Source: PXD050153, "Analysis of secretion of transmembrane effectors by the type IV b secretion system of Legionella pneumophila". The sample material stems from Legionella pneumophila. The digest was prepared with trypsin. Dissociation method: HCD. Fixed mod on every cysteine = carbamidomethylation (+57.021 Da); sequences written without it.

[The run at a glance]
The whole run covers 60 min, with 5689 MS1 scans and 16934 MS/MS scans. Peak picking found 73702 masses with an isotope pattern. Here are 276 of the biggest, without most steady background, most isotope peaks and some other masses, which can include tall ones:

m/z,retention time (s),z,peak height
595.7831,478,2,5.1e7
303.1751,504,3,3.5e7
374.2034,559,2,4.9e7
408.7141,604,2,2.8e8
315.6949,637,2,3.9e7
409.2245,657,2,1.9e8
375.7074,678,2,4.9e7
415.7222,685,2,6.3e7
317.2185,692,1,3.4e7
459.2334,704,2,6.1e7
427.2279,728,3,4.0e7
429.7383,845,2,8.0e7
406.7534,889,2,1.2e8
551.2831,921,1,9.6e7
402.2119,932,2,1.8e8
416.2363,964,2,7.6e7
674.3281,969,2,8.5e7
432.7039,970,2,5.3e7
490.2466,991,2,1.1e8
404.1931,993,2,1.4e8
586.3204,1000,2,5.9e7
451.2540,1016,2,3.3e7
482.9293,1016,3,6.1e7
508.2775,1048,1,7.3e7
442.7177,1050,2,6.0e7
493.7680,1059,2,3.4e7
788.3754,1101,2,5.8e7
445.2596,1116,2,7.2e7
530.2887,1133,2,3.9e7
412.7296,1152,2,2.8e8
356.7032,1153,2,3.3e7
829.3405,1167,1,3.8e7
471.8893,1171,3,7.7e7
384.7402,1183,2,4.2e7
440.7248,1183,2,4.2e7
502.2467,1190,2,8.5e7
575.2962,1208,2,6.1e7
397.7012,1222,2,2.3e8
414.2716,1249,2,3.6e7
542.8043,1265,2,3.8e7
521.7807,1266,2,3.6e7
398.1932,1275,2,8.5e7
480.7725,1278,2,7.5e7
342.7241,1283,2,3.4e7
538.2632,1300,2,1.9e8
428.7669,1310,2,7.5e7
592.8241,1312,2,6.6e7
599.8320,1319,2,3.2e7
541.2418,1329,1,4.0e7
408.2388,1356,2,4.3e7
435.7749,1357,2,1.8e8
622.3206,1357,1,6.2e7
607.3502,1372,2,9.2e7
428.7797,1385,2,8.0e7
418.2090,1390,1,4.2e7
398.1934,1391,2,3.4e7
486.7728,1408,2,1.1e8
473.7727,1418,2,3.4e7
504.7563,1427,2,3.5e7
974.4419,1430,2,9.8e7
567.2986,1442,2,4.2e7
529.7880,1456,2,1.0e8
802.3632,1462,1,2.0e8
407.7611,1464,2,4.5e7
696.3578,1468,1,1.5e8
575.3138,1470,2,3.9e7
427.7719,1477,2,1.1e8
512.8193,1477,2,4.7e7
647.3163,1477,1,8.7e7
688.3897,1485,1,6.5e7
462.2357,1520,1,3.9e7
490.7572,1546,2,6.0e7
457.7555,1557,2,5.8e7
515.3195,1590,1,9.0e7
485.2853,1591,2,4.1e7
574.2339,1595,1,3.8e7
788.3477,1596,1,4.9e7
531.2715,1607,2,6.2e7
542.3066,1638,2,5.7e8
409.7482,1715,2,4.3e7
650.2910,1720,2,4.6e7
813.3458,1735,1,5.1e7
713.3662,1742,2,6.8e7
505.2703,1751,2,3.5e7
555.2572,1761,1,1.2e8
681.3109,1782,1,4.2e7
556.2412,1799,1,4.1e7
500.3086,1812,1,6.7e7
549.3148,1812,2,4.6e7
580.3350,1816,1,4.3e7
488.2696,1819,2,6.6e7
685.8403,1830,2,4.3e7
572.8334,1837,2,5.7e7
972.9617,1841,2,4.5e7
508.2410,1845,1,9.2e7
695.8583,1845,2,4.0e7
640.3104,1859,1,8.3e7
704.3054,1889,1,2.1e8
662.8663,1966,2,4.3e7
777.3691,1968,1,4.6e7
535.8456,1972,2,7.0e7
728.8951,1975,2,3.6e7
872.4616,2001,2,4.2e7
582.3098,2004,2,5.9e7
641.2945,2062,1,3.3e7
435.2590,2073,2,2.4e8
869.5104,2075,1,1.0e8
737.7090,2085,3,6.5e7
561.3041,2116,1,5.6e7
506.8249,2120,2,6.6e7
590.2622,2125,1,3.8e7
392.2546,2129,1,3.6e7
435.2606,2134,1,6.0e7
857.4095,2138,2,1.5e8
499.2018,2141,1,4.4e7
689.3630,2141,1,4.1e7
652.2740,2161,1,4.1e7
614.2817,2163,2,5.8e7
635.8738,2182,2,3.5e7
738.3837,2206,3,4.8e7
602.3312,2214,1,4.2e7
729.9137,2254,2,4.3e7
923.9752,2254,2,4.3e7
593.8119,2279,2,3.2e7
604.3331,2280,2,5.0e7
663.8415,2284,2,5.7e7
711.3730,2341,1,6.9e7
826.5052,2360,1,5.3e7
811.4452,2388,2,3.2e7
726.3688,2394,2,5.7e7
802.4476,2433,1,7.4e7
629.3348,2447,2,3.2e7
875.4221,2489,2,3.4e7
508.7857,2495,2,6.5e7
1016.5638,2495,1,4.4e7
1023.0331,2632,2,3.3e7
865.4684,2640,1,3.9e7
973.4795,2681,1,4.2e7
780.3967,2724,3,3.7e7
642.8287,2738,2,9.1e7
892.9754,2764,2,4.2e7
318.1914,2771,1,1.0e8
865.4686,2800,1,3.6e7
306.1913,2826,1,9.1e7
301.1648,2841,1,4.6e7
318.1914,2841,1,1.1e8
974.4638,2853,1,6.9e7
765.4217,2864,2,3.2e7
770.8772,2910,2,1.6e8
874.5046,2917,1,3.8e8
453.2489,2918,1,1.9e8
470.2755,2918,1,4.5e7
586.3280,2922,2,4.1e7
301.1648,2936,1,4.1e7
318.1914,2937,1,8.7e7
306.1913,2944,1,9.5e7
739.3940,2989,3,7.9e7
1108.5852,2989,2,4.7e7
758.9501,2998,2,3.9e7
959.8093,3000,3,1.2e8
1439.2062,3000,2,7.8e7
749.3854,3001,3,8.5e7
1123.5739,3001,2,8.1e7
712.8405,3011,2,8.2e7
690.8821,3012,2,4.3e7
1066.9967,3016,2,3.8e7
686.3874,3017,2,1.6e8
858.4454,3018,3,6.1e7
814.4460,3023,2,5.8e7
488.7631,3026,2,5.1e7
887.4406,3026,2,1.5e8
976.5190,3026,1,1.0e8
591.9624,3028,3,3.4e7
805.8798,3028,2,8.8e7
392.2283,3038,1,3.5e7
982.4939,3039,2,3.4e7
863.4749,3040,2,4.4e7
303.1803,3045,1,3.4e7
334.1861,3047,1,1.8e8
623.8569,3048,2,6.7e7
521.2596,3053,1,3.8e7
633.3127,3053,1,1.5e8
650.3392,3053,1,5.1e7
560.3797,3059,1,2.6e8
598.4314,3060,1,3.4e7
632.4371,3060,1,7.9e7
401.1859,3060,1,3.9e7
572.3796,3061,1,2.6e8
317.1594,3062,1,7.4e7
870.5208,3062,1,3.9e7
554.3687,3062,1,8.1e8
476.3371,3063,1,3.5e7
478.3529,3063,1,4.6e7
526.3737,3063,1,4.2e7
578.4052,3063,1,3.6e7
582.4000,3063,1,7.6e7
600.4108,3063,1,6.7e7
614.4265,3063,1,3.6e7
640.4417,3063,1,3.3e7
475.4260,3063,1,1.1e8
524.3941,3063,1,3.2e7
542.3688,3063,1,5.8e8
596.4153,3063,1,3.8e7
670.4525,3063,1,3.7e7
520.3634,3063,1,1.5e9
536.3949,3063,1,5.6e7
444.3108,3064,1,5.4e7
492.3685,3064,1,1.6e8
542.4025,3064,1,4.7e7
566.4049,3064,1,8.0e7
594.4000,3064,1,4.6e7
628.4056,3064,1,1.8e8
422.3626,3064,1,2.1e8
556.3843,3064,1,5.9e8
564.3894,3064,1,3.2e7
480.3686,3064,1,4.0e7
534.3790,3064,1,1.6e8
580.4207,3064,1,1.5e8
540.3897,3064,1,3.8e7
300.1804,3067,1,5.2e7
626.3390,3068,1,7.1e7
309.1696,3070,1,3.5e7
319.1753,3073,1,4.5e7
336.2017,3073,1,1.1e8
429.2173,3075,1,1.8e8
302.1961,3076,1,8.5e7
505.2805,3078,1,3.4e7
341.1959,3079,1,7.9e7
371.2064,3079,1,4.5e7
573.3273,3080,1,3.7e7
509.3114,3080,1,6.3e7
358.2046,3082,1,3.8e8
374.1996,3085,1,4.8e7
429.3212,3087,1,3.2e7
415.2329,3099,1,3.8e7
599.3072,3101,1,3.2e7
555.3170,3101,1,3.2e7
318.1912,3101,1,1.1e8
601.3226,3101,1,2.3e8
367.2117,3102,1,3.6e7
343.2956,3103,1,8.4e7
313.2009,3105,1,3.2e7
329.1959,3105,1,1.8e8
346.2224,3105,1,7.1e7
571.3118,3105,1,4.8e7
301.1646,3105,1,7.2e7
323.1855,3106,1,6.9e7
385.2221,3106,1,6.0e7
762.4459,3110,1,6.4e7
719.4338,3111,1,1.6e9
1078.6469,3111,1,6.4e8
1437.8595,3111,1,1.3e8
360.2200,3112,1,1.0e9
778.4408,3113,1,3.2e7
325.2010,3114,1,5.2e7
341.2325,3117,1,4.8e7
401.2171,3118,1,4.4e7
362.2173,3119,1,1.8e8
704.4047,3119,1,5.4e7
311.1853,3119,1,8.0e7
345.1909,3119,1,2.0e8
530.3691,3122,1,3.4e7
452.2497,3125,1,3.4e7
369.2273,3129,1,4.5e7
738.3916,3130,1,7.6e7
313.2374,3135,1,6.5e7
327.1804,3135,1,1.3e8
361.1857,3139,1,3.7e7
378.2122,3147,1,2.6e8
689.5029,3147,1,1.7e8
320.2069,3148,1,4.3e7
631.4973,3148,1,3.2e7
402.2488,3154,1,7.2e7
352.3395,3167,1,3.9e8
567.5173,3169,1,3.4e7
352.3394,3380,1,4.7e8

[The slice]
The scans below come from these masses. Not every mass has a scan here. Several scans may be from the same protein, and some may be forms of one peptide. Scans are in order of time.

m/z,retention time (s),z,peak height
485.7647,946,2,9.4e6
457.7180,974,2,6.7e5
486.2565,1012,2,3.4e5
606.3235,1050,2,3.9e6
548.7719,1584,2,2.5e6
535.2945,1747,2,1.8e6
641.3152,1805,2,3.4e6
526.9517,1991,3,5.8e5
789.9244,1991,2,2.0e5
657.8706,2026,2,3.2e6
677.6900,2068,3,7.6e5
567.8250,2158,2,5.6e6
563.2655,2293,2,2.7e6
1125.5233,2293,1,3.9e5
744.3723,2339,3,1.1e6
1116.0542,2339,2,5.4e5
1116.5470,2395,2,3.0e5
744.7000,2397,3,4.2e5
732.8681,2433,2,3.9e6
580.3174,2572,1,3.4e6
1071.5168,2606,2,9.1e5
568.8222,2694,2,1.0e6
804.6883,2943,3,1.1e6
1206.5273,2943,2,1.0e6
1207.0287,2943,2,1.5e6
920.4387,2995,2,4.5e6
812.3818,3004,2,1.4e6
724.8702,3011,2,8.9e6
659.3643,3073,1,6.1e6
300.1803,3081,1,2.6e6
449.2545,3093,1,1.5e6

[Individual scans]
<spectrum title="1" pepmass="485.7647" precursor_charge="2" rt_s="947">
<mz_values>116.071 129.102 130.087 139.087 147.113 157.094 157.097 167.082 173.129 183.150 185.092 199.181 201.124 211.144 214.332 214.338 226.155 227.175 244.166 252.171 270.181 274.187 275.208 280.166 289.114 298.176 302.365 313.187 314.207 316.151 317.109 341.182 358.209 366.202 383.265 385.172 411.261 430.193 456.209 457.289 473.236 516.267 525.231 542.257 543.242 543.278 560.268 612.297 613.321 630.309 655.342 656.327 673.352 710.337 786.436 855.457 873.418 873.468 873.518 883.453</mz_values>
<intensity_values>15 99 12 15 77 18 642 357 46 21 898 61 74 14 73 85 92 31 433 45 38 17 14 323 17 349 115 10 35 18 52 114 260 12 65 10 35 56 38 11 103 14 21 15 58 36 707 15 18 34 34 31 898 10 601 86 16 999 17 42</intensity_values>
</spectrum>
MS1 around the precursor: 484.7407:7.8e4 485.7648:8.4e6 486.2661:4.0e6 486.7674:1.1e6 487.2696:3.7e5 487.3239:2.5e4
Candidate peptides:
1) PSIISDNPK | 0.99
Fragment matches: {"129.102": "y1-H2O", "130.087": "y1-NH3", "147.113": "y1", "157.097": "a2", "167.082": "b2-H2O", "173.129": "int. SI-CO", "185.092": "b2", "199.181": "int. II-CO", "201.124": "int. SI", "226.155": "y2-H2O", "227.175": "int. II", "244.166": "y2", "270.181": "a3", "280.166": "b3-H2O", "298.176": "b3", "314.207": "int. SII", "316.151": "int. ISD", "317.109": "int. SDN", "341.182": "y3-NH3", "358.209": "y3", "383.265": "a4", "411.261": "b4", "430.193": "int. ISDN", "456.209": "y4-NH3", "473.236": "y4", "542.257": "y5-H2O", "543.242": "y5-NH3", "560.268": "y5", "613.321": "b6", "655.342": "y6-H2O", "656.327": "y6-NH3", "673.352": "y6", "710.337": "b7-NH3", "786.436": "y7", "855.457": "y8-H2O", "873.468": "y8"}

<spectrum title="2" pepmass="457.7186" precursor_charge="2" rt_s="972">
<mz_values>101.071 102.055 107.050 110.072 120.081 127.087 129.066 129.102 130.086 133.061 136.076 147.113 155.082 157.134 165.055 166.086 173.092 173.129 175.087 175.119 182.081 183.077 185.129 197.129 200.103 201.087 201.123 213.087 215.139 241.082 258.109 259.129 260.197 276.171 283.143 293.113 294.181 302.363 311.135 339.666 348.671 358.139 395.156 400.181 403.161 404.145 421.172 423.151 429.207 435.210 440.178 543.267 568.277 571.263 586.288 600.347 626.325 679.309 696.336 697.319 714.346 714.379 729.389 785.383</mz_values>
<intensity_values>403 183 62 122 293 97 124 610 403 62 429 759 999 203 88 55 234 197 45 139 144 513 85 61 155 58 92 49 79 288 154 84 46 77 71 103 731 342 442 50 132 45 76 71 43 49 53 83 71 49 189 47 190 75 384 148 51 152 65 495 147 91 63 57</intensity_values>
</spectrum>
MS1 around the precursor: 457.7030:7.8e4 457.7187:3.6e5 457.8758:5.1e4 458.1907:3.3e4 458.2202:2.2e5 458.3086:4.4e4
Candidate peptides:
1) EAQEYFK | 0.99
Fragment matches: {"101.071": "immonium Q", "102.055": "a1", "120.081": "immonium F", "129.102": "y1-H2O", "130.086": "y1-NH3", "136.076": "immonium Y", "147.113": "y1", "173.092": "a2", "183.077": "b2-H2O", "200.103": "int. AQ", "201.087": "b2", "258.109": "int. QE", "276.171": "y2-H2O", "293.113": "int. EY", "294.181": "y2", "311.135": "b3-H2O", "348.671": "y5-H2O^2", "403.161": "int. QEY-H2O", "421.172": "int. QEY", "440.178": "b4-H2O", "568.277": "y4-H2O", "586.288": "y4", "696.336": "y5-H2O", "697.319": "y5-NH3", "714.346": "y5", "785.383": "y6"}

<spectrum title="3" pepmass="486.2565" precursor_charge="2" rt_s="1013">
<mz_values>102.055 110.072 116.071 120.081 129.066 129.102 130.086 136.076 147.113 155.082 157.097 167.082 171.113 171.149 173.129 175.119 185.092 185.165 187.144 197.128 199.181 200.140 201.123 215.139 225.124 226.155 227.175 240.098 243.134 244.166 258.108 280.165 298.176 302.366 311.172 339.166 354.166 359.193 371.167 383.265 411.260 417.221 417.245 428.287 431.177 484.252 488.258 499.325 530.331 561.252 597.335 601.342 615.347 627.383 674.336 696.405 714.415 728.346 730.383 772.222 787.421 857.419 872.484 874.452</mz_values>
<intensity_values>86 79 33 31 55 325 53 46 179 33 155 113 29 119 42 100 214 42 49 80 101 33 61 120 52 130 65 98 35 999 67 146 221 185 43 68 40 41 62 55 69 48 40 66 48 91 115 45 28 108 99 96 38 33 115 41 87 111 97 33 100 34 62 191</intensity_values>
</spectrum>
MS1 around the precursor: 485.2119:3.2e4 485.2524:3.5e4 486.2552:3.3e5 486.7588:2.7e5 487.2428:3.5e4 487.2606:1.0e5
Against scan 1, this peptide measures about 0.98 Da heavier. Shared peaks include scan 1's b2, b3, b4, y1 and y2. Shifted by that mass: scan 1's y3 to 359.193, y5 to 561.252, y6 to 674.336, y7 to 787.421, y8 to 874.452.
Candidate peptides:
1) PSIISDN[Deamidated]PK | 0.99
Fragment matches: {"129.102": "y1-H2O", "130.086": "y1-NH3", "147.113": "y1", "157.097": "a2", "167.082": "b2-H2O", "173.129": "int. SI-CO", "185.092": "b2", "199.181": "int. II-CO", "201.123": "int. SI", "226.155": "y2-H2O", "227.175": "int. II", "244.166": "y2", "280.165": "b3-H2O", "298.176": "b3", "359.193": "y3", "383.265": "a4", "411.260": "b4", "431.177": "int. ISDN[Deamidated]", "561.252": "y5", "674.336": "y6", "728.346": "b7", "787.421": "y7", "857.419": "y8-NH3", "874.452": "y8"}

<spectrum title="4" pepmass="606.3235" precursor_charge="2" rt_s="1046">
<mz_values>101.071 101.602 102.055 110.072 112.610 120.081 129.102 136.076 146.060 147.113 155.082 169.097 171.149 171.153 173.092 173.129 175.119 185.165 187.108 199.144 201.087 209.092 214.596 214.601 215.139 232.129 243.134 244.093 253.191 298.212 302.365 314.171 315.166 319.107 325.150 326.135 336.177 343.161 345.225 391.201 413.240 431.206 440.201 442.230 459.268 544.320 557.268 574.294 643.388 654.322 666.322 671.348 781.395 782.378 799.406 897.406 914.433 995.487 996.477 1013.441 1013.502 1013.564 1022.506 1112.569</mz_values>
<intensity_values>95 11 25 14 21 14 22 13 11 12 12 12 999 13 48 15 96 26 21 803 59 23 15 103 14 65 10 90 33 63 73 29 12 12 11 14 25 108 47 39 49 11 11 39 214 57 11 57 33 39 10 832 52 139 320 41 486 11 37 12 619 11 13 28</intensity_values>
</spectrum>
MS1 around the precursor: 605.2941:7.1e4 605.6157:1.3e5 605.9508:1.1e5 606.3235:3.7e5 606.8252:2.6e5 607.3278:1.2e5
Candidate peptides:
1) VVVDQPDNGLR | 0.99
Fragment matches: {"101.071": "immonium Q", "171.149": "a2", "175.119": "y1", "199.144": "b2", "244.093": "int. DQ", "298.212": "b3", "314.171": "int. VVD", "336.177": "y6^2", "343.161": "int. VDQ", "345.225": "y3", "391.201": "y7-H2O^2", "413.240": "b4", "442.230": "int. VVDQ", "459.268": "y4", "557.268": "y5-NH3", "574.294": "y5", "654.322": "y6-NH3", "671.348": "y6", "781.395": "y7-H2O", "782.378": "y7-NH3", "799.406": "y7", "897.406": "y8-NH3", "914.433": "y8", "995.487": "y9-H2O", "996.477": "y9-NH3", "1013.502": "y9", "1112.569": "y10"}

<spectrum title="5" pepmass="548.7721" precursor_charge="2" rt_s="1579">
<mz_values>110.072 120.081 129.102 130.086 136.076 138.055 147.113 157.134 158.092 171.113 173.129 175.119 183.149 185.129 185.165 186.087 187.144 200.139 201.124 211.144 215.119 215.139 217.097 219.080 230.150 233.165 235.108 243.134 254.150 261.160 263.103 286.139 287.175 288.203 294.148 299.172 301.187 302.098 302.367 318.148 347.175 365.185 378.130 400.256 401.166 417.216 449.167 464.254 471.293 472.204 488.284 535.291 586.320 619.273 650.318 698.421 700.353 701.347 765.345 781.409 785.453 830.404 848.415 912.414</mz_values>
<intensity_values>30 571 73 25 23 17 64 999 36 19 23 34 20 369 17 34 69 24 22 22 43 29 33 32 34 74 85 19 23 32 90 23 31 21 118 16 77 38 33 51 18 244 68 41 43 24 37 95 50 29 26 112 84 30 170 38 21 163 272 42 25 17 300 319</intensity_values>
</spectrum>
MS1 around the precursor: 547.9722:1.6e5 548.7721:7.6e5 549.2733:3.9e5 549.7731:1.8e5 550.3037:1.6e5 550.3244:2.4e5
Candidate peptides:
1) ALFDDAVAM[Oxidation]K | 0.99
Fragment matches: {"120.081": "immonium F", "129.102": "y1-H2O", "130.086": "y1-NH3", "147.113": "y1", "157.134": "a2", "171.113": "int. AV", "185.129": "b2", "219.080": "int. AM[Oxidation]", "230.150": "y2-CH4SO", "233.165": "int. LF-CO", "235.108": "int. FD-CO", "261.160": "int. LF", "263.103": "int. FD", "286.139": "int. DAV", "294.148": "y2", "301.187": "y3-CH4SO", "302.098": "int. DDA", "318.148": "int. VAM[Oxidation]", "347.175": "y3-H2O", "365.185": "y3", "378.130": "int. FDD", "400.256": "y4-CH4SO", "401.166": "int. DDAV", "449.167": "int. FDDA", "464.254": "y4", "471.293": "y5-CH4SO", "535.291": "y5", "586.320": "y6-CH4SO", "650.318": "y6", "701.347": "y7-CH4SO", "765.345": "y7", "848.415": "y8-CH4SO", "912.414": "y8"}

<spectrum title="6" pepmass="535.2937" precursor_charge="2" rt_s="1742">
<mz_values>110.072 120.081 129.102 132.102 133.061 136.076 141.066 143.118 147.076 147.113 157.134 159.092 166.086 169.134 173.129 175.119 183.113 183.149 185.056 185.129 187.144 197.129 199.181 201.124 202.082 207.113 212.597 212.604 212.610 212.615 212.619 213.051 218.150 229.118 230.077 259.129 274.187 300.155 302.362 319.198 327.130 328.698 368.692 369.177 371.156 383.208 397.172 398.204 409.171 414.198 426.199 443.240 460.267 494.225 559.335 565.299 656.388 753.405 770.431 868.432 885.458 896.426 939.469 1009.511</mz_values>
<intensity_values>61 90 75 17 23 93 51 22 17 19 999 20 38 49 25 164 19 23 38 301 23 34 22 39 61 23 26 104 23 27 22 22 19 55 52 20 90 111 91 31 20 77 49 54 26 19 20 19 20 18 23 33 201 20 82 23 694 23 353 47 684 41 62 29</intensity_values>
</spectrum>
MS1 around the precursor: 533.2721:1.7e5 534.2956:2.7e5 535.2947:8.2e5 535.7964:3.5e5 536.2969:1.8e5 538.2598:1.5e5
Candidate peptides:
1) AIDNPVWVR | 0.99
Fragment matches: {"157.134": "a2", "159.092": "immonium W", "169.134": "int. PV-CO", "175.119": "y1", "185.129": "b2", "197.129": "int. PV", "201.124": "int. ID-CO", "202.082": "int. DN-CO", "229.118": "int. ID", "230.077": "int. DN", "274.187": "y2", "300.155": "b3", "327.130": "int. DNP", "328.698": "y5^2", "383.208": "int. PVW", "397.172": "b4-NH3", "414.198": "b4", "426.199": "int. DNPV", "460.267": "y3", "494.225": "b5-NH3", "559.335": "y4", "656.388": "y5", "753.405": "y6-NH3", "770.431": "y6", "868.432": "y7-NH3", "885.458": "y7"}

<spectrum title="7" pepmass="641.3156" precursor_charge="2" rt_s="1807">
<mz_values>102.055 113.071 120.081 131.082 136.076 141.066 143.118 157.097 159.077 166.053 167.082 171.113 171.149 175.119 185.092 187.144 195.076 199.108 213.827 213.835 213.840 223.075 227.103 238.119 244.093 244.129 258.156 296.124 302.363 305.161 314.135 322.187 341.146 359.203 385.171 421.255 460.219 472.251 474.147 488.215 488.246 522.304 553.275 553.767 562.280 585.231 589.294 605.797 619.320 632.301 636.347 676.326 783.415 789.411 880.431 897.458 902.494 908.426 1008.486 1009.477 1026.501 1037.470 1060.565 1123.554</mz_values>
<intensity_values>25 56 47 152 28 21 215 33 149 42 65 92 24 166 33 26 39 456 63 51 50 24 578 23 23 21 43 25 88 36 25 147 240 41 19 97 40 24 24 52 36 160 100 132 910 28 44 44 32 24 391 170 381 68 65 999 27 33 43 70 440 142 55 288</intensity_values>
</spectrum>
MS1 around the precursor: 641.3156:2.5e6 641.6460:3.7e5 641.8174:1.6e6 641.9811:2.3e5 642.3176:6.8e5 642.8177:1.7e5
Candidate peptides:
1) ASPENFNTVFR | 0.99
Fragment matches: {"102.055": "immonium E", "120.081": "immonium F", "131.082": "a2", "141.066": "b2-H2O", "157.097": "int. SP-CO", "159.077": "b2", "167.082": "int. SP-H2O", "175.119": "y1", "185.092": "int. SP", "199.108": "int. PE-CO", "227.103": "int. PE", "238.119": "b3-H2O", "244.093": "int. EN", "296.124": "int. SPE-H2O", "305.161": "y2-NH3", "314.135": "int. SPE", "322.187": "y2", "341.146": "int. PEN", "385.171": "b4", "421.255": "y3", "488.215": "int. PENF", "522.304": "y4", "553.275": "y9-H2O^2", "553.767": "y9-NH3^2", "562.280": "y9^2", "605.797": "y10^2", "619.320": "y5-NH3", "636.347": "y5", "783.415": "y6", "880.431": "y7-NH3", "897.458": "y7", "1008.486": "y8-H2O", "1009.477": "y8-NH3", "1026.501": "y8", "1123.554": "y9"}

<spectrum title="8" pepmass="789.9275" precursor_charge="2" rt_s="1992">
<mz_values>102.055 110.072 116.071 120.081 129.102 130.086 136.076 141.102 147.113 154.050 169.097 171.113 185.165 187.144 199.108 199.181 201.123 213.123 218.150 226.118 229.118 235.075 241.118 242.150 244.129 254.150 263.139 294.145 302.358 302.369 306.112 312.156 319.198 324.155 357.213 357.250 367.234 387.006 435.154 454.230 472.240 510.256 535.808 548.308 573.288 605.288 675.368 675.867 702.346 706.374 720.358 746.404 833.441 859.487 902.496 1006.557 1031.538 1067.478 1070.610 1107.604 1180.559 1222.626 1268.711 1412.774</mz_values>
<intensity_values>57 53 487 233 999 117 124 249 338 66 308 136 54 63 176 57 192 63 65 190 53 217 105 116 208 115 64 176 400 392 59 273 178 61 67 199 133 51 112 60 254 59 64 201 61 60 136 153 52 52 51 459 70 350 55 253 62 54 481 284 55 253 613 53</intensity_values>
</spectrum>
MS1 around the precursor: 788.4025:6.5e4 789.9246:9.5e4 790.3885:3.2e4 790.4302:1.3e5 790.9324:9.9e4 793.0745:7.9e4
Candidate peptides:
1) LDKDTFIANLETAK | 0.99
Fragment matches: {"102.055": "immonium E", "120.081": "immonium F", "129.102": "y1-H2O", "130.086": "y1-NH3", "147.113": "y1", "201.123": "a2", "218.150": "y2", "229.118": "b2", "319.198": "y3", "357.213": "b3", "454.230": "b4-H2O", "472.240": "b4", "573.288": "b5", "675.368": "y6", "675.867": "y12^2", "702.346": "b6-H2O", "720.358": "b6", "746.404": "y7", "833.441": "b7", "859.487": "y8", "1006.557": "y9", "1107.604": "y10", "1222.626": "y11"}

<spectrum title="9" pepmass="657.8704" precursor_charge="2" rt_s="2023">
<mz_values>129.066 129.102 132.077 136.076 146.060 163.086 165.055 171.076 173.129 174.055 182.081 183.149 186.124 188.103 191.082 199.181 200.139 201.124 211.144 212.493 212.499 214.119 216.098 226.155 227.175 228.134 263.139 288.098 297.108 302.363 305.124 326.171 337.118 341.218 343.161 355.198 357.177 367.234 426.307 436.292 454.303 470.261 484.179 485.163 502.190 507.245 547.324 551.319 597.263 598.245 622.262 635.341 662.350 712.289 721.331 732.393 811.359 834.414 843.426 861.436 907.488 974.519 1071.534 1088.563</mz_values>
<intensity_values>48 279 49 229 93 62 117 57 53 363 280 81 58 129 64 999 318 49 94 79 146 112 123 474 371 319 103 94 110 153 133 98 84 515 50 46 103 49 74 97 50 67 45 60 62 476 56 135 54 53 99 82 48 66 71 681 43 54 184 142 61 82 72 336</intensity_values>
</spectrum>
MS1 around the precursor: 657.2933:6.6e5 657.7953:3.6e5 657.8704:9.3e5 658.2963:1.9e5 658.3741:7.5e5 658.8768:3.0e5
Candidate peptides:
1) IINIEPKPIDY | 0.99
Fragment matches: {"136.076": "immonium Y", "182.081": "y1", "183.149": "int. PI-CO", "199.181": "a2", "200.139": "int. IN-CO", "211.144": "int. PI", "226.155": "int. PK", "227.175": "b2", "228.134": "int. IN", "297.108": "y2", "326.171": "int. PID", "341.218": "b3", "355.198": "int. EPK", "357.177": "int. NIE", "426.307": "a4", "436.292": "b4-H2O", "454.303": "b4", "470.261": "int. INIE", "507.245": "y4", "551.319": "int. PKPID", "635.341": "y5", "732.393": "y6", "843.426": "y7-H2O", "861.436": "y7", "974.519": "y8", "1071.534": "y9-NH3", "1088.563": "y9"}

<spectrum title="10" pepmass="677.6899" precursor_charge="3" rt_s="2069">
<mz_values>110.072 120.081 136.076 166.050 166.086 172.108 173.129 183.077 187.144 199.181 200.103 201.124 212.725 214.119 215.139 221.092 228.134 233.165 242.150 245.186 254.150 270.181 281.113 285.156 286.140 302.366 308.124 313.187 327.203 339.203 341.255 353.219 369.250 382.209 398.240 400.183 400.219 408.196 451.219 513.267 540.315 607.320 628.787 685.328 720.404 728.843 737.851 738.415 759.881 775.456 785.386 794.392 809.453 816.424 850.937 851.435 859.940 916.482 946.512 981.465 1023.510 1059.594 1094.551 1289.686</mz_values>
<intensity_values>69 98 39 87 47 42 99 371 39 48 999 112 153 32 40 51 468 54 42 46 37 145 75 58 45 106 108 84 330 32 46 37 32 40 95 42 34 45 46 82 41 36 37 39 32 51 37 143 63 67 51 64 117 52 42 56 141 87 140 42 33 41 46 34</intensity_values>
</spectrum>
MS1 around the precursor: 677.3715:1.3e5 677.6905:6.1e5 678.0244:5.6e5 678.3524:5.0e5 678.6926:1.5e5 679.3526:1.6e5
Candidate peptides:
1) AQISLNDTEIHAPTHGTIL | 0.99
Fragment matches: {"110.072": "immonium H", "172.108": "a2", "173.129": "int. IS-CO", "183.077": "b2-NH3", "187.144": "int. TI-CO", "200.103": "b2", "201.124": "int. IS", "215.139": "int. TI", "228.134": "int. LN", "242.150": "int. QI", "245.186": "y2", "313.187": "b3", "382.209": "b4-H2O", "400.219": "b4", "540.315": "y5", "607.320": "int. PTHGTI", "720.404": "y7-H2O", "738.415": "y7", "759.881": "y14^2", "809.453": "y8", "816.424": "y15^2", "850.937": "y16-H2O^2", "851.435": "y16-NH3^2", "859.940": "y16^2", "916.482": "y17^2", "946.512": "y9", "1059.594": "y10", "1289.686": "y12"}

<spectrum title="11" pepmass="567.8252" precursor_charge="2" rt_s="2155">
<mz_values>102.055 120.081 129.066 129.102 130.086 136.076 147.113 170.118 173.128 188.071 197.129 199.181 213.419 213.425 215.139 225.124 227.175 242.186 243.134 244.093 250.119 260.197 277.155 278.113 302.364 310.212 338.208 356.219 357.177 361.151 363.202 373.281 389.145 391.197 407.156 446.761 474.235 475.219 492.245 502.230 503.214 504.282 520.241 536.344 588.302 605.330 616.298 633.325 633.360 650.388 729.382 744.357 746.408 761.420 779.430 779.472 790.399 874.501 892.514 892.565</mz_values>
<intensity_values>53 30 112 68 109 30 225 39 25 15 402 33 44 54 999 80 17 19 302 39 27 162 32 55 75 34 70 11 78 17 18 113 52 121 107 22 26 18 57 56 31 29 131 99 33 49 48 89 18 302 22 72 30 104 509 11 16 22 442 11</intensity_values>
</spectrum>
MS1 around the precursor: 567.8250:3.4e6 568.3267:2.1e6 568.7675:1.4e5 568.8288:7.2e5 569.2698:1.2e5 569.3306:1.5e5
Candidate peptides:
1) EILENYLIK | 0.99
Fragment matches: {"102.055": "a1", "129.102": "y1-H2O", "130.086": "y1-NH3", "136.076": "immonium Y", "147.113": "y1", "199.181": "int. IL-CO", "215.139": "a2", "225.124": "b2-H2O", "227.175": "int. IL", "242.186": "y2-H2O", "243.134": "b2", "244.093": "int. EN", "250.119": "int. NY-CO", "260.197": "y2", "277.155": "int. YL", "278.113": "int. NY", "338.208": "b3-H2O", "356.219": "b3", "357.177": "int. LEN", "373.281": "y3", "389.145": "int. ENY-H2O", "391.197": "int. NYL", "407.156": "int. ENY", "446.761": "y7^2", "504.282": "int. NYLI", "520.241": "int. LENY", "536.344": "y4", "633.360": "y5-NH3", "650.388": "y5", "744.357": "b6-H2O", "761.420": "y6-H2O", "779.430": "y6", "874.501": "y7-H2O", "892.514": "y7"}

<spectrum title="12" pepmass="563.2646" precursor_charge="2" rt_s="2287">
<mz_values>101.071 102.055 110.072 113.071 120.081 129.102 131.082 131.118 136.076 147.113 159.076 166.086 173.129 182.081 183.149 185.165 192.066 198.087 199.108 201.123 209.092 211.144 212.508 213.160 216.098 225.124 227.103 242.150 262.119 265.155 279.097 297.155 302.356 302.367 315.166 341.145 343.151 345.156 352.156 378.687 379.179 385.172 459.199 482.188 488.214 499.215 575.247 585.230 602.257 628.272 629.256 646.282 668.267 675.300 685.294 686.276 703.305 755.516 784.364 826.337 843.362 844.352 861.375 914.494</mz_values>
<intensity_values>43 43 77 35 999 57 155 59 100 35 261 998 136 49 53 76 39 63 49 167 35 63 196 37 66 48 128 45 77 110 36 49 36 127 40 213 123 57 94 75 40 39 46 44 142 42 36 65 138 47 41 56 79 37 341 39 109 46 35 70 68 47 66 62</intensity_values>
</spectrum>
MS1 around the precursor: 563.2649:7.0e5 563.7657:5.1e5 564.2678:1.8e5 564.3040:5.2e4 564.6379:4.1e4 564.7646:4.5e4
Against scan 7, the neutral mass is about 156.10 Da lighter. The peaks in common include scan 7's b2 and b4. Moved by the same mass: scan 7's y2 to 166.086 (y1 here), y3 to 265.155 (y2 here).
Candidate peptides:
1) ASPENFNTVF | 0.99
Fragment matches: {"102.055": "immonium E", "120.081": "immonium F", "131.082": "a2", "159.076": "b2", "166.086": "y1", "173.129": "int. TV-CO", "198.087": "int. NT-H2O", "199.108": "int. PE-CO", "201.123": "int. TV", "209.092": "int. PE-H2O", "216.098": "int. NT", "227.103": "int. PE", "262.119": "int. NF", "265.155": "y2", "297.155": "int. NTV-H2O", "315.166": "int. NTV", "341.145": "int. PEN", "385.172": "b4", "482.188": "b5-NH3", "488.214": "int. PENF", "499.215": "b5", "602.257": "int. PENFN", "628.272": "b6-H2O", "629.256": "b6-NH3", "646.282": "b6", "703.305": "int. PENFNT", "843.362": "b8-H2O", "844.352": "b8-NH3", "861.375": "b8"}

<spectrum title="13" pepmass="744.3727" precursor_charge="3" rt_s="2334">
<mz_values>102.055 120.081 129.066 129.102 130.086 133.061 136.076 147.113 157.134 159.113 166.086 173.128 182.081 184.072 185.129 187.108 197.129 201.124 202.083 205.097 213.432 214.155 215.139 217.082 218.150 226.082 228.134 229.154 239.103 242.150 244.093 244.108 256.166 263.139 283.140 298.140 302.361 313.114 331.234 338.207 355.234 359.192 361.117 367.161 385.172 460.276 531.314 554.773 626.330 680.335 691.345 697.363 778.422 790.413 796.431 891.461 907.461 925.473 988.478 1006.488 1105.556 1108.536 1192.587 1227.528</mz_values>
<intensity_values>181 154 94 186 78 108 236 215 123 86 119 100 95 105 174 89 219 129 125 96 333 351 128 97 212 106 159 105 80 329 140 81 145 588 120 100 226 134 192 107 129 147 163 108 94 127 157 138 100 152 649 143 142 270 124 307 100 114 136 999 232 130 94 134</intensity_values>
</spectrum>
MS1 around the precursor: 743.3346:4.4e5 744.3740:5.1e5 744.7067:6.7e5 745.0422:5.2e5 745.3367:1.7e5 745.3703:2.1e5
Candidate peptides:
1) QIINGNGVENSVDTVCAELAK | 0.99
Fragment matches: {"102.055": "immonium E", "129.102": "y1-H2O", "130.086": "y1-NH3", "147.113": "y1", "157.134": "int. LA-CO", "159.113": "int. SV-CO", "184.072": "int. NS-H2O", "185.129": "int. LA", "187.108": "int. SV", "201.124": "y2-NH3", "202.083": "int. NS", "214.155": "a2", "217.082": "int. DT", "218.150": "y2", "226.082": "int. EN-H2O", "228.134": "int. IN", "242.150": "b2", "244.093": "int. EN", "331.234": "y3", "338.207": "b3-NH3", "355.234": "b3", "361.117": "int. CAE", "460.276": "y4", "531.314": "y5", "680.335": "b7-NH3", "691.345": "y6", "697.363": "b7", "778.422": "b8-H2O", "790.413": "y7", "796.431": "b8", "891.461": "y8", "907.461": "b9-H2O", "925.473": "b9", "988.478": "y9-H2O", "1006.488": "y9", "1105.556": "y10", "1108.536": "b11-H2O", "1192.587": "y11"}

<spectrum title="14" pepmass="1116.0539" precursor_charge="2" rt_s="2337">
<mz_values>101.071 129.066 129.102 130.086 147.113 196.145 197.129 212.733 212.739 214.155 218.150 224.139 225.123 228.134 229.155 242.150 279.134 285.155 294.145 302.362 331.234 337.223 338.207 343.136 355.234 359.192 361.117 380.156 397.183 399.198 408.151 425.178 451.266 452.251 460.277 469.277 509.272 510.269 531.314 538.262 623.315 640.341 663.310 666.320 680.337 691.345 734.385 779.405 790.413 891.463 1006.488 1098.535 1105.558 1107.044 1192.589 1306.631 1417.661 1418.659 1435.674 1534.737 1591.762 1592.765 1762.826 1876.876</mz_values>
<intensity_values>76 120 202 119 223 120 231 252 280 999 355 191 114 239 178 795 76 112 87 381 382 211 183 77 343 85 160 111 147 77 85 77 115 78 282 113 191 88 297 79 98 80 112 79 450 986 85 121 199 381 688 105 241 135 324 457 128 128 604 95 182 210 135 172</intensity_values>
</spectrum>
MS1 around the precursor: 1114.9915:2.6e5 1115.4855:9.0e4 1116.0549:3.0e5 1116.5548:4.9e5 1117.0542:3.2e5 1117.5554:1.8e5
Same neutral mass as scan 13, at another charge and at about the same time. Recurring here: that scan's y4, y5, y6, y7, y8, y9, y10 and y11.
Candidate peptides:
1) QIINGNGVENSVDTVCAELAK | 0.99
Fragment matches: {"101.071": "a1", "129.102": "y1-H2O", "130.086": "y1-NH3", "147.113": "y1", "214.155": "a2", "218.150": "y2", "224.139": "b2-H2O", "225.123": "b2-NH3", "228.134": "int. IN", "242.150": "b2", "285.155": "int. ING", "331.234": "y3", "337.223": "b3-H2O", "338.207": "b3-NH3", "343.136": "int. NGNG", "355.234": "b3", "361.117": "int. CAE", "399.198": "int. INGN", "451.266": "b4-H2O", "452.251": "b4-NH3", "460.277": "y4", "469.277": "b4", "509.272": "b5-NH3", "531.314": "y5", "623.315": "b6-NH3", "640.341": "b6", "680.337": "b7-NH3", "691.345": "y6", "779.405": "b8-NH3", "790.413": "y7", "891.463": "y8", "1006.488": "y9", "1105.558": "y10", "1107.044": "precursor-H2O^2", "1192.589": "y11", "1306.631": "y12", "1417.661": "y13-H2O", "1418.659": "y13-NH3", "1435.674": "y13", "1534.737": "y14", "1591.762": "y15", "1592.765": "y15 13C", "1762.826": "y17", "1876.876": "y18"}

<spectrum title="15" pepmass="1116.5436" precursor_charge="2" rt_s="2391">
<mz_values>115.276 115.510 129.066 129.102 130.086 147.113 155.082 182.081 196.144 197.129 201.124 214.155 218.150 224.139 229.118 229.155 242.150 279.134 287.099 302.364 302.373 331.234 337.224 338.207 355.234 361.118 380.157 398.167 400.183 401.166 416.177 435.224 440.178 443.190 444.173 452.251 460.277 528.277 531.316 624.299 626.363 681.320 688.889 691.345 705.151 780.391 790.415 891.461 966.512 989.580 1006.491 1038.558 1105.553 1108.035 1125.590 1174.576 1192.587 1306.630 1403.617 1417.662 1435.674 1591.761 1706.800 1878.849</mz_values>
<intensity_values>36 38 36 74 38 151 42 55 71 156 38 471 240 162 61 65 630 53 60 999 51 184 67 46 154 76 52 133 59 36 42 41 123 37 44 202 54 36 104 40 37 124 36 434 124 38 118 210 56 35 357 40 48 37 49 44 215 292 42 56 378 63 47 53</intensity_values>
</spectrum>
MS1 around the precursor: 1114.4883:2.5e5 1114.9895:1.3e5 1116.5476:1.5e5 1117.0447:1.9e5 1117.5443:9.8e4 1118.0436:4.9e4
Relative to scan 13, this peptide measures about 0.98 Da heavier. The peaks in common include scan 13's y4, y5, y6, y7, y8, y9, y10 and y11.
Candidate peptides:
1) QIINGN[Deamidated]GVENSVDTVCAELAK | 0.90
2) QIIN[Deamidated]GNGVENSVDTVCAELAK | 0.10
Fragment matches under the best match: {"129.102": "y1-H2O", "130.086": "y1-NH3", "147.113": "y1", "201.124": "y2-NH3", "214.155": "a2", "218.150": "y2", "224.139": "b2-H2O", "229.118": "int. VE", "242.150": "b2", "287.099": "int. NGN[Deamidated]", "331.234": "y3", "337.224": "b3-H2O", "338.207": "b3-NH3", "355.234": "b3", "361.118": "int. CAE", "400.183": "int. INGN[Deamidated]", "401.166": "int. N[Deamidated]GVE", "416.177": "int. NSVD", "452.251": "b4-NH3", "460.277": "y4", "531.316": "y5", "624.299": "b6-NH3", "681.320": "b7-NH3", "691.345": "y6", "780.391": "b8-NH3", "790.415": "y7", "891.461": "y8", "1006.491": "y9", "1105.553": "y10", "1108.035": "precursor-NH3^2", "1174.576": "y11-H2O", "1192.587": "y11", "1306.630": "y12", "1417.662": "y13-H2O", "1435.674": "y13", "1591.761": "y15", "1706.800": "y16"}

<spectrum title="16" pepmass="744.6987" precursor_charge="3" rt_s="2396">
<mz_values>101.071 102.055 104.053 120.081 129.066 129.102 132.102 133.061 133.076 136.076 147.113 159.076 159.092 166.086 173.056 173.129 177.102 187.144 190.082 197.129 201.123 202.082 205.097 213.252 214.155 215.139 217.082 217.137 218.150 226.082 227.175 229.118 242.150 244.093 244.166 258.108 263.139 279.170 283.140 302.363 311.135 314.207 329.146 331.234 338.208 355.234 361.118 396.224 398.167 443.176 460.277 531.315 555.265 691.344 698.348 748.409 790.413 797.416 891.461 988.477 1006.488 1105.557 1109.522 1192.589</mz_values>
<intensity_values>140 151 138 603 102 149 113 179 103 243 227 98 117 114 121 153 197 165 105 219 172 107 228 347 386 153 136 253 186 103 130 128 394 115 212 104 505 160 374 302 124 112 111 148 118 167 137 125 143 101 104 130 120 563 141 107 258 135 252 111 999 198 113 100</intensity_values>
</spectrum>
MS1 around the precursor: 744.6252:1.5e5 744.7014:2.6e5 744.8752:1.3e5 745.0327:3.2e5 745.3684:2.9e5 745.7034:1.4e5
Same neutral mass as scan 15, at another charge and at about the same time. The peaks in common include scan 15's y4, y5, y6, y7, y8, y9, y10 and y11.
Candidate peptides:
1) QIINGN[Deamidated]GVENSVDTVCAELAK | 0.55
2) QIIN[Deamidated]GNGVENSVDTVCAELAK | 0.40
Fragment matches under the best match: {"101.071": "a1", "102.055": "immonium E", "129.102": "y1-H2O", "147.113": "y1", "173.056": "int. GN[Deamidated]", "201.123": "y2-NH3", "202.082": "int. NS", "214.155": "a2", "217.082": "int. DT", "218.150": "y2", "226.082": "int. EN-H2O", "227.175": "int. II", "229.118": "int. VE", "242.150": "b2", "244.093": "int. EN", "314.207": "y3-NH3", "329.146": "int. GN[Deamidated]GV", "331.234": "y3", "338.208": "b3-NH3", "355.234": "b3", "361.118": "int. CAE", "460.277": "y4", "531.315": "y5", "691.344": "y6", "698.348": "b7", "790.413": "y7", "797.416": "b8", "891.461": "y8", "988.477": "y9-H2O", "1006.488": "y9", "1105.557": "y10", "1109.522": "b11-H2O", "1192.589": "y11"}

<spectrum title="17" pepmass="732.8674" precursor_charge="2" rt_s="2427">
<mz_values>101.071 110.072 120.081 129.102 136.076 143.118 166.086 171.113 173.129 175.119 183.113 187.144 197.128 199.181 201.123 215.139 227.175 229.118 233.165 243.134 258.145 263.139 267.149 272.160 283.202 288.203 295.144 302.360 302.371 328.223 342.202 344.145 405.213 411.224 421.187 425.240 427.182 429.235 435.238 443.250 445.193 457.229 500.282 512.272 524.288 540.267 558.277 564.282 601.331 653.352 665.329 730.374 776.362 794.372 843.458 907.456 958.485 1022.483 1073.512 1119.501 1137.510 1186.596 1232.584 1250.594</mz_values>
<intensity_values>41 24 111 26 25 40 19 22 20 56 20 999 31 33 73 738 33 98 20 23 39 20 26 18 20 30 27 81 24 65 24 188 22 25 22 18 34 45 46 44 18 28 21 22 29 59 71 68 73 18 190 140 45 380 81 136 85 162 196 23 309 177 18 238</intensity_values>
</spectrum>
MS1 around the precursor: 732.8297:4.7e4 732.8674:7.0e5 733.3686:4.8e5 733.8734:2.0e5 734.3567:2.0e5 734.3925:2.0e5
Candidate peptides:
1) TLLDDIETEM[Oxidation]LR | 0.99
Fragment matches: {"175.119": "y1", "187.144": "a2", "197.128": "b2-H2O", "199.181": "int. LL-CO", "201.123": "int. LD-CO", "215.139": "b2", "227.175": "int. LL", "229.118": "int. LD", "243.134": "int. IE", "288.203": "y2", "328.223": "b3", "342.202": "int. LLD", "344.145": "int. LDD", "425.240": "b4-H2O", "435.238": "y3", "443.250": "b4", "457.229": "int. LLDD", "500.282": "y4-CH4SO", "540.267": "b5-H2O", "558.277": "b5", "564.282": "y4", "601.331": "y5-CH4SO", "653.352": "b6-H2O", "665.329": "y5", "730.374": "y6-CH4SO", "776.362": "y6-H2O", "794.372": "y6", "843.458": "y7-CH4SO", "907.456": "y7", "958.485": "y8-CH4SO", "1022.483": "y8", "1073.512": "y9-CH4SO", "1119.501": "y9-H2O", "1137.510": "y9", "1186.596": "y10-CH4SO", "1232.584": "y10-H2O", "1250.594": "y10"}

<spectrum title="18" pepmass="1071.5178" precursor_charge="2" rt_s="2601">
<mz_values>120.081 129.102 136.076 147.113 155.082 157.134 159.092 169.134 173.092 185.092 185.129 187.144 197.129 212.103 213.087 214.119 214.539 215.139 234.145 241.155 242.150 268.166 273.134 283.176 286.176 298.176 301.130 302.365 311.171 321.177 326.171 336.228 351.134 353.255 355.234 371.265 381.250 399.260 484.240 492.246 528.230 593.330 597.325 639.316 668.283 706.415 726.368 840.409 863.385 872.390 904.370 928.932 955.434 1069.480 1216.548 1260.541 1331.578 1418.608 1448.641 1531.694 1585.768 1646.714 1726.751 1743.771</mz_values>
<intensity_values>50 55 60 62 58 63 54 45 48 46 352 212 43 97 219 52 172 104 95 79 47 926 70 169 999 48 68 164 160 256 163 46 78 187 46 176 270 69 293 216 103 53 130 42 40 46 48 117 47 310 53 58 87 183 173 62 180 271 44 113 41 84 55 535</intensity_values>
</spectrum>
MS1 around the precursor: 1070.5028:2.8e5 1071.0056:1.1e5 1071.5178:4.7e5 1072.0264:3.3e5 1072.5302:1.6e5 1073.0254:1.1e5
Candidate peptides:
1) LATLPDLSDFNDNEIYSSK | 0.99
Fragment matches: {"120.081": "immonium F", "129.102": "y1-H2O", "136.076": "immonium Y", "147.113": "y1", "155.082": "int. AT-H2O", "157.134": "a2", "173.092": "int. AT", "185.092": "int. PD-CO", "185.129": "b2", "187.144": "int. TL-CO", "197.129": "int. TL-H2O", "213.087": "int. PD", "215.139": "int. TL", "234.145": "y2", "268.166": "b3-H2O", "286.176": "b3", "321.177": "y3", "326.171": "int. LPD", "371.265": "a4", "381.250": "b4-H2O", "399.260": "b4", "484.240": "y4", "528.230": "int. PDLSD", "593.330": "b6-H2O", "597.325": "y5", "706.415": "b7-H2O", "726.368": "y6", "840.409": "y7", "863.385": "y15-H2O^2", "872.390": "y15^2", "928.932": "y16^2", "955.434": "y8", "1069.480": "y9", "1216.548": "y10", "1331.578": "y11", "1418.608": "y12", "1531.694": "y13", "1646.714": "y14", "1726.751": "y15-NH3", "1743.771": "y15"}

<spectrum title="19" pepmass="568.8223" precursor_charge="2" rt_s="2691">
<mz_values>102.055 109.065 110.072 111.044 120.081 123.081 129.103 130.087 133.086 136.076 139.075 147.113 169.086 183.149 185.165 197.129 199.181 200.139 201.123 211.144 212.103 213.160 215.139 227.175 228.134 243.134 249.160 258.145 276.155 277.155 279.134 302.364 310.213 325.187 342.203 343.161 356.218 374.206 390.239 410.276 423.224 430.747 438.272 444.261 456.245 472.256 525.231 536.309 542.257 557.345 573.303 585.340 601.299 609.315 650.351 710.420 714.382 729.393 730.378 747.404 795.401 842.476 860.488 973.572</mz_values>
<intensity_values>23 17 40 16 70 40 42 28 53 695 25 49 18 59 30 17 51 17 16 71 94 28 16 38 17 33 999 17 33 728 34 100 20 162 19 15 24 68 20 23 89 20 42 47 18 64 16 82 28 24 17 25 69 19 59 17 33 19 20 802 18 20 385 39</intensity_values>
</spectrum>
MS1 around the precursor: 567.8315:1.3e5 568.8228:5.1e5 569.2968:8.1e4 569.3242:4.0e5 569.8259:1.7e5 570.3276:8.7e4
Candidate peptides:
1) YLLPNLFEK | 0.99
Fragment matches: {"102.055": "immonium E", "120.081": "immonium F", "129.103": "y1-H2O", "130.087": "y1-NH3", "136.076": "immonium Y", "147.113": "y1", "183.149": "int. LP-CO", "199.181": "int. LL-CO", "200.139": "int. NL-CO", "211.144": "int. LP", "212.103": "int. PN", "227.175": "int. LL", "228.134": "int. NL", "249.160": "a2", "258.145": "y2-H2O", "276.155": "y2", "277.155": "b2", "325.187": "int. LPN", "374.206": "y6^2", "390.239": "b3", "423.224": "y3", "430.747": "y7^2", "438.272": "int. LLPN", "472.256": "int. PNLF", "536.309": "y4", "601.299": "int. PNLFE", "650.351": "y5", "729.393": "y6-H2O", "730.378": "y6-NH3", "747.404": "y6", "842.476": "y7-H2O", "860.488": "y7", "973.572": "y8"}

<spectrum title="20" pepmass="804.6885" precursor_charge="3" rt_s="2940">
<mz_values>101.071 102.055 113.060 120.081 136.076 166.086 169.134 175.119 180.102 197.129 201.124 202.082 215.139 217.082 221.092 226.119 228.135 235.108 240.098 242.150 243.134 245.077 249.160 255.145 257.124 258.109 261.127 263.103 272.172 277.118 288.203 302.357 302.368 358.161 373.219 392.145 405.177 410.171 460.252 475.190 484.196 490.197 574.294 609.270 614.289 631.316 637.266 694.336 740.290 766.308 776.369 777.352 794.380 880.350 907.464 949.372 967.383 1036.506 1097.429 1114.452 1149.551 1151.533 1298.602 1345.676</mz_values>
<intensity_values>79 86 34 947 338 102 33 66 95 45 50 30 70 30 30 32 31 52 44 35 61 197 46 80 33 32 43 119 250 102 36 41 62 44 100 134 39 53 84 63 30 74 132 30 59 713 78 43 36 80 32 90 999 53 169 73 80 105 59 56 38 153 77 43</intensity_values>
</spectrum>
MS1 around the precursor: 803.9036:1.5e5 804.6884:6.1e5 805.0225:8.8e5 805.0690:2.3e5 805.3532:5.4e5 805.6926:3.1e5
Candidate peptides:
1) LM[Oxidation]NDFENSFFDEIYGNSTPR | 0.99
Fragment matches: {"102.055": "immonium E", "120.081": "immonium F", "136.076": "immonium Y", "175.119": "y1", "197.129": "b2-CH4SO", "202.082": "int. NS", "215.139": "int. EI-CO", "217.082": "int. DE-CO", "221.092": "int. YG", "235.108": "int. SF", "243.134": "int. EI", "245.077": "int. DE", "255.145": "y2-NH3", "261.127": "b2", "263.103": "int. DF", "272.172": "y2", "277.118": "int. FE", "358.161": "int. DEI", "373.219": "y3", "392.145": "int. DFE", "410.171": "int. FFD", "460.252": "y4", "490.197": "b4", "574.294": "y5", "609.270": "a5", "614.289": "y6-NH3", "631.316": "y6", "637.266": "b5", "766.308": "b6", "776.369": "y7-H2O", "777.352": "y7-NH3", "794.380": "y7", "880.350": "b7", "907.464": "y8", "949.372": "b8-H2O", "967.383": "b8", "1036.506": "y9", "1097.429": "b9-NH3", "1114.452": "b9", "1151.533": "y10", "1298.602": "y11"}

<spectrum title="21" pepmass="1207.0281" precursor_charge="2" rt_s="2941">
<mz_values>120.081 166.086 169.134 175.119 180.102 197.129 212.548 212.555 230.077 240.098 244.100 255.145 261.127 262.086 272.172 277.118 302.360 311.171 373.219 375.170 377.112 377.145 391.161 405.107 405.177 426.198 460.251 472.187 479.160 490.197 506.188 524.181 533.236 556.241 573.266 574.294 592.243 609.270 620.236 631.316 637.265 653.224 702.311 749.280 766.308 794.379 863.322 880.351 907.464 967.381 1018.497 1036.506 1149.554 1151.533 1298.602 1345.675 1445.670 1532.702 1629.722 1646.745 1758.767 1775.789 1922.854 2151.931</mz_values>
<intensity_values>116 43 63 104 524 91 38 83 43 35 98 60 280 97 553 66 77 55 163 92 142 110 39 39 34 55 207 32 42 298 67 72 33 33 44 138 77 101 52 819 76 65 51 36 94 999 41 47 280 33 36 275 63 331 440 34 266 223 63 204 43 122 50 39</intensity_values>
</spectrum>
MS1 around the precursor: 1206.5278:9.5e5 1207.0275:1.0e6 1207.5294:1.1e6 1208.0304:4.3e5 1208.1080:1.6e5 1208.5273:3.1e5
Candidate peptides:
1) LM[Oxidation]NDFENSFFDEIYGNSTPR via the M+1 peak | 0.99
Fragment matches: {"120.081": "immonium F", "175.119": "y1", "197.129": "b2-CH4SO", "230.077": "int. ND", "255.145": "y2-NH3", "261.127": "b2", "262.086": "int. M[Oxidation]N", "272.172": "y2", "277.118": "int. FE", "311.171": "b3-CH4SO", "373.219": "y3", "375.170": "b3", "377.112": "int. M[Oxidation]ND", "377.145": "int. NDF", "391.161": "int. FEN", "426.198": "b4-CH4SO", "460.251": "y4", "472.187": "b4-H2O", "490.197": "b4", "506.188": "int. NDFE", "524.181": "int. M[Oxidation]NDF", "573.266": "b5-CH4SO", "574.294": "y5", "609.270": "a5", "620.236": "b5-NH3", "631.316": "y6", "637.265": "b5", "702.311": "b6-CH4SO", "749.280": "b6-NH3", "766.308": "b6", "794.379": "y7", "863.322": "b7-NH3", "880.351": "b7", "907.464": "y8", "967.381": "b8", "1018.497": "y9-H2O", "1036.506": "y9", "1151.533": "y10", "1298.602": "y11", "1445.670": "y12", "1532.702": "y13", "1629.722": "y14-NH3", "1646.745": "y14", "1758.767": "y15-NH3", "1775.789": "y15", "1922.854": "y16", "2151.931": "y18"}

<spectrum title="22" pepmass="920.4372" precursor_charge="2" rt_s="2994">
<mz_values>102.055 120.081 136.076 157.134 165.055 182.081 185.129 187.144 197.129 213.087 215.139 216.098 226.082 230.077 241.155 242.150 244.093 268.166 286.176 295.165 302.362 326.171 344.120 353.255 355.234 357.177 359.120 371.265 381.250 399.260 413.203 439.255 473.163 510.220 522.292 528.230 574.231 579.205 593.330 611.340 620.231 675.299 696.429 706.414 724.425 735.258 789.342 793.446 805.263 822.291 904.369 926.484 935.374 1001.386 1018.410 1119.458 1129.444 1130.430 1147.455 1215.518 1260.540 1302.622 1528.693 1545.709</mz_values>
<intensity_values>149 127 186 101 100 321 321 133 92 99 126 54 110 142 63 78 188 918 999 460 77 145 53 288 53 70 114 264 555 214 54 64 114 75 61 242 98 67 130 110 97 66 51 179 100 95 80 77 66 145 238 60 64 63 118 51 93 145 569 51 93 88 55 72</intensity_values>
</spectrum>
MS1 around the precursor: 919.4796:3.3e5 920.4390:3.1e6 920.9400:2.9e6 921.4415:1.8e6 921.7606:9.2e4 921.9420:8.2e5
Relative to scan 18, the neutral mass is about 302.16 Da lighter. Recurring here: that scan's b2, b3 and b4. Moved by the same mass: that scan's y4 to 182.081 (y1 here), y5 to 295.165 (y2 here).
Candidate peptides:
1) LATLPDLSDFNDNEIY | 0.99
Fragment matches: {"102.055": "immonium E", "120.081": "immonium F", "136.076": "immonium Y", "157.134": "a2", "182.081": "y1", "185.129": "b2", "187.144": "int. TL-CO", "197.129": "int. TL-H2O", "213.087": "int. PD", "215.139": "int. TL", "216.098": "int. NE-CO", "226.082": "int. NE-H2O", "230.077": "int. ND", "244.093": "int. NE", "268.166": "b3-H2O", "286.176": "b3", "295.165": "y2", "326.171": "int. LPD", "344.120": "int. NDN", "357.177": "int. NEI", "359.120": "int. DNE", "371.265": "a4", "381.250": "b4-H2O", "399.260": "b4", "413.203": "int. PDLS", "439.255": "int. LPDL", "473.163": "int. NDNE", "528.230": "int. PDLSD", "593.330": "b6-H2O", "611.340": "b6", "675.299": "int. PDLSDF", "696.429": "a7", "706.414": "b7-H2O", "724.425": "b7", "793.446": "b8-H2O", "926.484": "b9", "1302.622": "b12", "1528.693": "b14-NH3", "1545.709": "b14"}

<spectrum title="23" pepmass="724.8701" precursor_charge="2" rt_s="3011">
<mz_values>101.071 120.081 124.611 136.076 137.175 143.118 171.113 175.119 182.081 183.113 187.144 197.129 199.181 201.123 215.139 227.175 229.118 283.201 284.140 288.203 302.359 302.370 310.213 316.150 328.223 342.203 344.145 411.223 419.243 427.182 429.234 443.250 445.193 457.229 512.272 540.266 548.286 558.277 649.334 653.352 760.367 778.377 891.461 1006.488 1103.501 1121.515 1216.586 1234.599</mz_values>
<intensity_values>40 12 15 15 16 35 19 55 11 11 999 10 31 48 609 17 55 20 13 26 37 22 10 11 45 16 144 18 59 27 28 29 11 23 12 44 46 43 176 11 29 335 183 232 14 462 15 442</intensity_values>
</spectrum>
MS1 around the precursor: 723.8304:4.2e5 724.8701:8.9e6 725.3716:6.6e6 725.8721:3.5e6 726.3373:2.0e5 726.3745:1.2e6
Against scan 17, this peptide measures about 15.99 Da lighter. The peaks in common include that scan's b2, b3, b4, b5, y1 and y2. Shifted by that mass: scan 17's y3 to 419.243, y4 to 548.286, y5 to 649.334, y6 to 778.377, y7 to 891.461.
Candidate peptides:
1) TLLDDIETEMLR | 0.99
Fragment matches: {"175.119": "y1", "187.144": "a2", "197.129": "b2-H2O", "199.181": "int. LL-CO", "201.123": "int. LD-CO", "215.139": "b2", "227.175": "int. LL", "229.118": "int. LD", "288.203": "y2", "310.213": "b3-H2O", "328.223": "b3", "342.203": "int. LLD", "344.145": "int. LDD", "419.243": "y3", "443.250": "b4", "457.229": "int. LLDD", "540.266": "b5-H2O", "548.286": "y4", "558.277": "b5", "649.334": "y5", "653.352": "b6-H2O", "760.367": "y6-H2O", "778.377": "y6", "891.461": "y7", "1006.488": "y8", "1103.501": "y9-H2O", "1121.515": "y9", "1216.586": "y10-H2O", "1234.599": "y10"}

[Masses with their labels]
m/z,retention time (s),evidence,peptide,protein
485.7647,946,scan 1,PSIISDNPK,Tetratricopeptide repeat domain 8 (Q5ZXG6)
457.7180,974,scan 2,EAQEYFK,Tetratricopeptide repeat domain 8 (Q5ZXG6)
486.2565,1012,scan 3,PSIISDN[Deamidated]PK,Tetratricopeptide repeat domain 8 (Q5ZXG6)
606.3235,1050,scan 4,VVVDQPDNGLR,HlyD family secretion protein (Q5ZXS3)
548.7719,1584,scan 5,ALFDDAVAM[Oxidation]K,HlyD family secretion protein (Q5ZXS3)
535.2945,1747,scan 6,AIDNPVWVR,HlyD family secretion protein (Q5ZXS3)
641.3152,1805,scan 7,ASPENFNTVFR,Tetratricopeptide repeat domain 8 (Q5ZXG6)
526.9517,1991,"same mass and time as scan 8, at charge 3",LDKDTFIANLETAK,HlyD family secretion protein (Q5ZXS3)
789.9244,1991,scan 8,LDKDTFIANLETAK,HlyD family secretion protein (Q5ZXS3)
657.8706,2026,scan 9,IINIEPKPIDY,Tetratricopeptide repeat domain 8 (Q5ZXG6)
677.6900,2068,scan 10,AQISLNDTEIHAPTHGTIL,HlyD family secretion protein (Q5ZXS3)
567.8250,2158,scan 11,EILENYLIK,Tetratricopeptide repeat domain 8 (Q5ZXG6)
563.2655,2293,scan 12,ASPENFNTVF,Tetratricopeptide repeat domain 8 (Q5ZXG6)
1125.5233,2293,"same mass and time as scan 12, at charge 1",ASPENFNTVF,Tetratricopeptide repeat domain 8 (Q5ZXG6)
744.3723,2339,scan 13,QIINGNGVENSVDTVCAELAK,Tetratricopeptide repeat domain 8 (Q5ZXG6)
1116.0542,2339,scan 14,QIINGNGVENSVDTVCAELAK,Tetratricopeptide repeat domain 8 (Q5ZXG6)
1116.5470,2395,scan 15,QIINGN[Deamidated]GVENSVDTVCAELAK (site uncertain),Tetratricopeptide repeat domain 8 (Q5ZXG6)
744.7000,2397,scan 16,QIINGN[Deamidated]GVENSVDTVCAELAK (site uncertain),Tetratricopeptide repeat domain 8 (Q5ZXG6)
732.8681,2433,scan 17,TLLDDIETEM[Oxidation]LR,Tetratricopeptide repeat domain 8 (Q5ZXG6)
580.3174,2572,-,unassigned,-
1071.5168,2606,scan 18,LATLPDLSDFNDNEIYSSK,Tetratricopeptide repeat domain 8 (Q5ZXG6)
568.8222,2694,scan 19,YLLPNLFEK,Tetratricopeptide repeat domain 8 (Q5ZXG6)
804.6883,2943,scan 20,LM[Oxidation]NDFENSFFDEIYGNSTPR,Tetratricopeptide repeat domain 8 (Q5ZXG6)
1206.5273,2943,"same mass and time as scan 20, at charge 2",LM[Oxidation]NDFENSFFDEIYGNSTPR,Tetratricopeptide repeat domain 8 (Q5ZXG6)
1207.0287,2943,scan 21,LM[Oxidation]NDFENSFFDEIYGNSTPR via the M+1 peak,Tetratricopeptide repeat domain 8 (Q5ZXG6)
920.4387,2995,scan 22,LATLPDLSDFNDNEIY,Tetratricopeptide repeat domain 8 (Q5ZXG6)
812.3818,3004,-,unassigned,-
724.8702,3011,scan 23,TLLDDIETEMLR,Tetratricopeptide repeat domain 8 (Q5ZXG6)
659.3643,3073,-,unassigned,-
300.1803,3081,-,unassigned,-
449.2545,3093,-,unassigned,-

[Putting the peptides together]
- Scans 1, 2, 3, 7, 9, 11, 12, 13, 14, 15, 16, 17, 18, 19, 20, 21, 22 and 23: 12 peptides of Tetratricopeptide repeat domain 8 (lpg0765, Q5ZXG6). These scans cover residues 2-10, 57-87, 94-113, 135-184, 250-256 and 258-268 of its 598 residues.
- Scans 4, 5, 6, 8 and 10: 5 peptides of HlyD family secretion protein (lpg0658, Q5ZXS3). These scans cover residues 81-94, 126-135, 152-170, 190-198 and 260-270 of its 285 residues.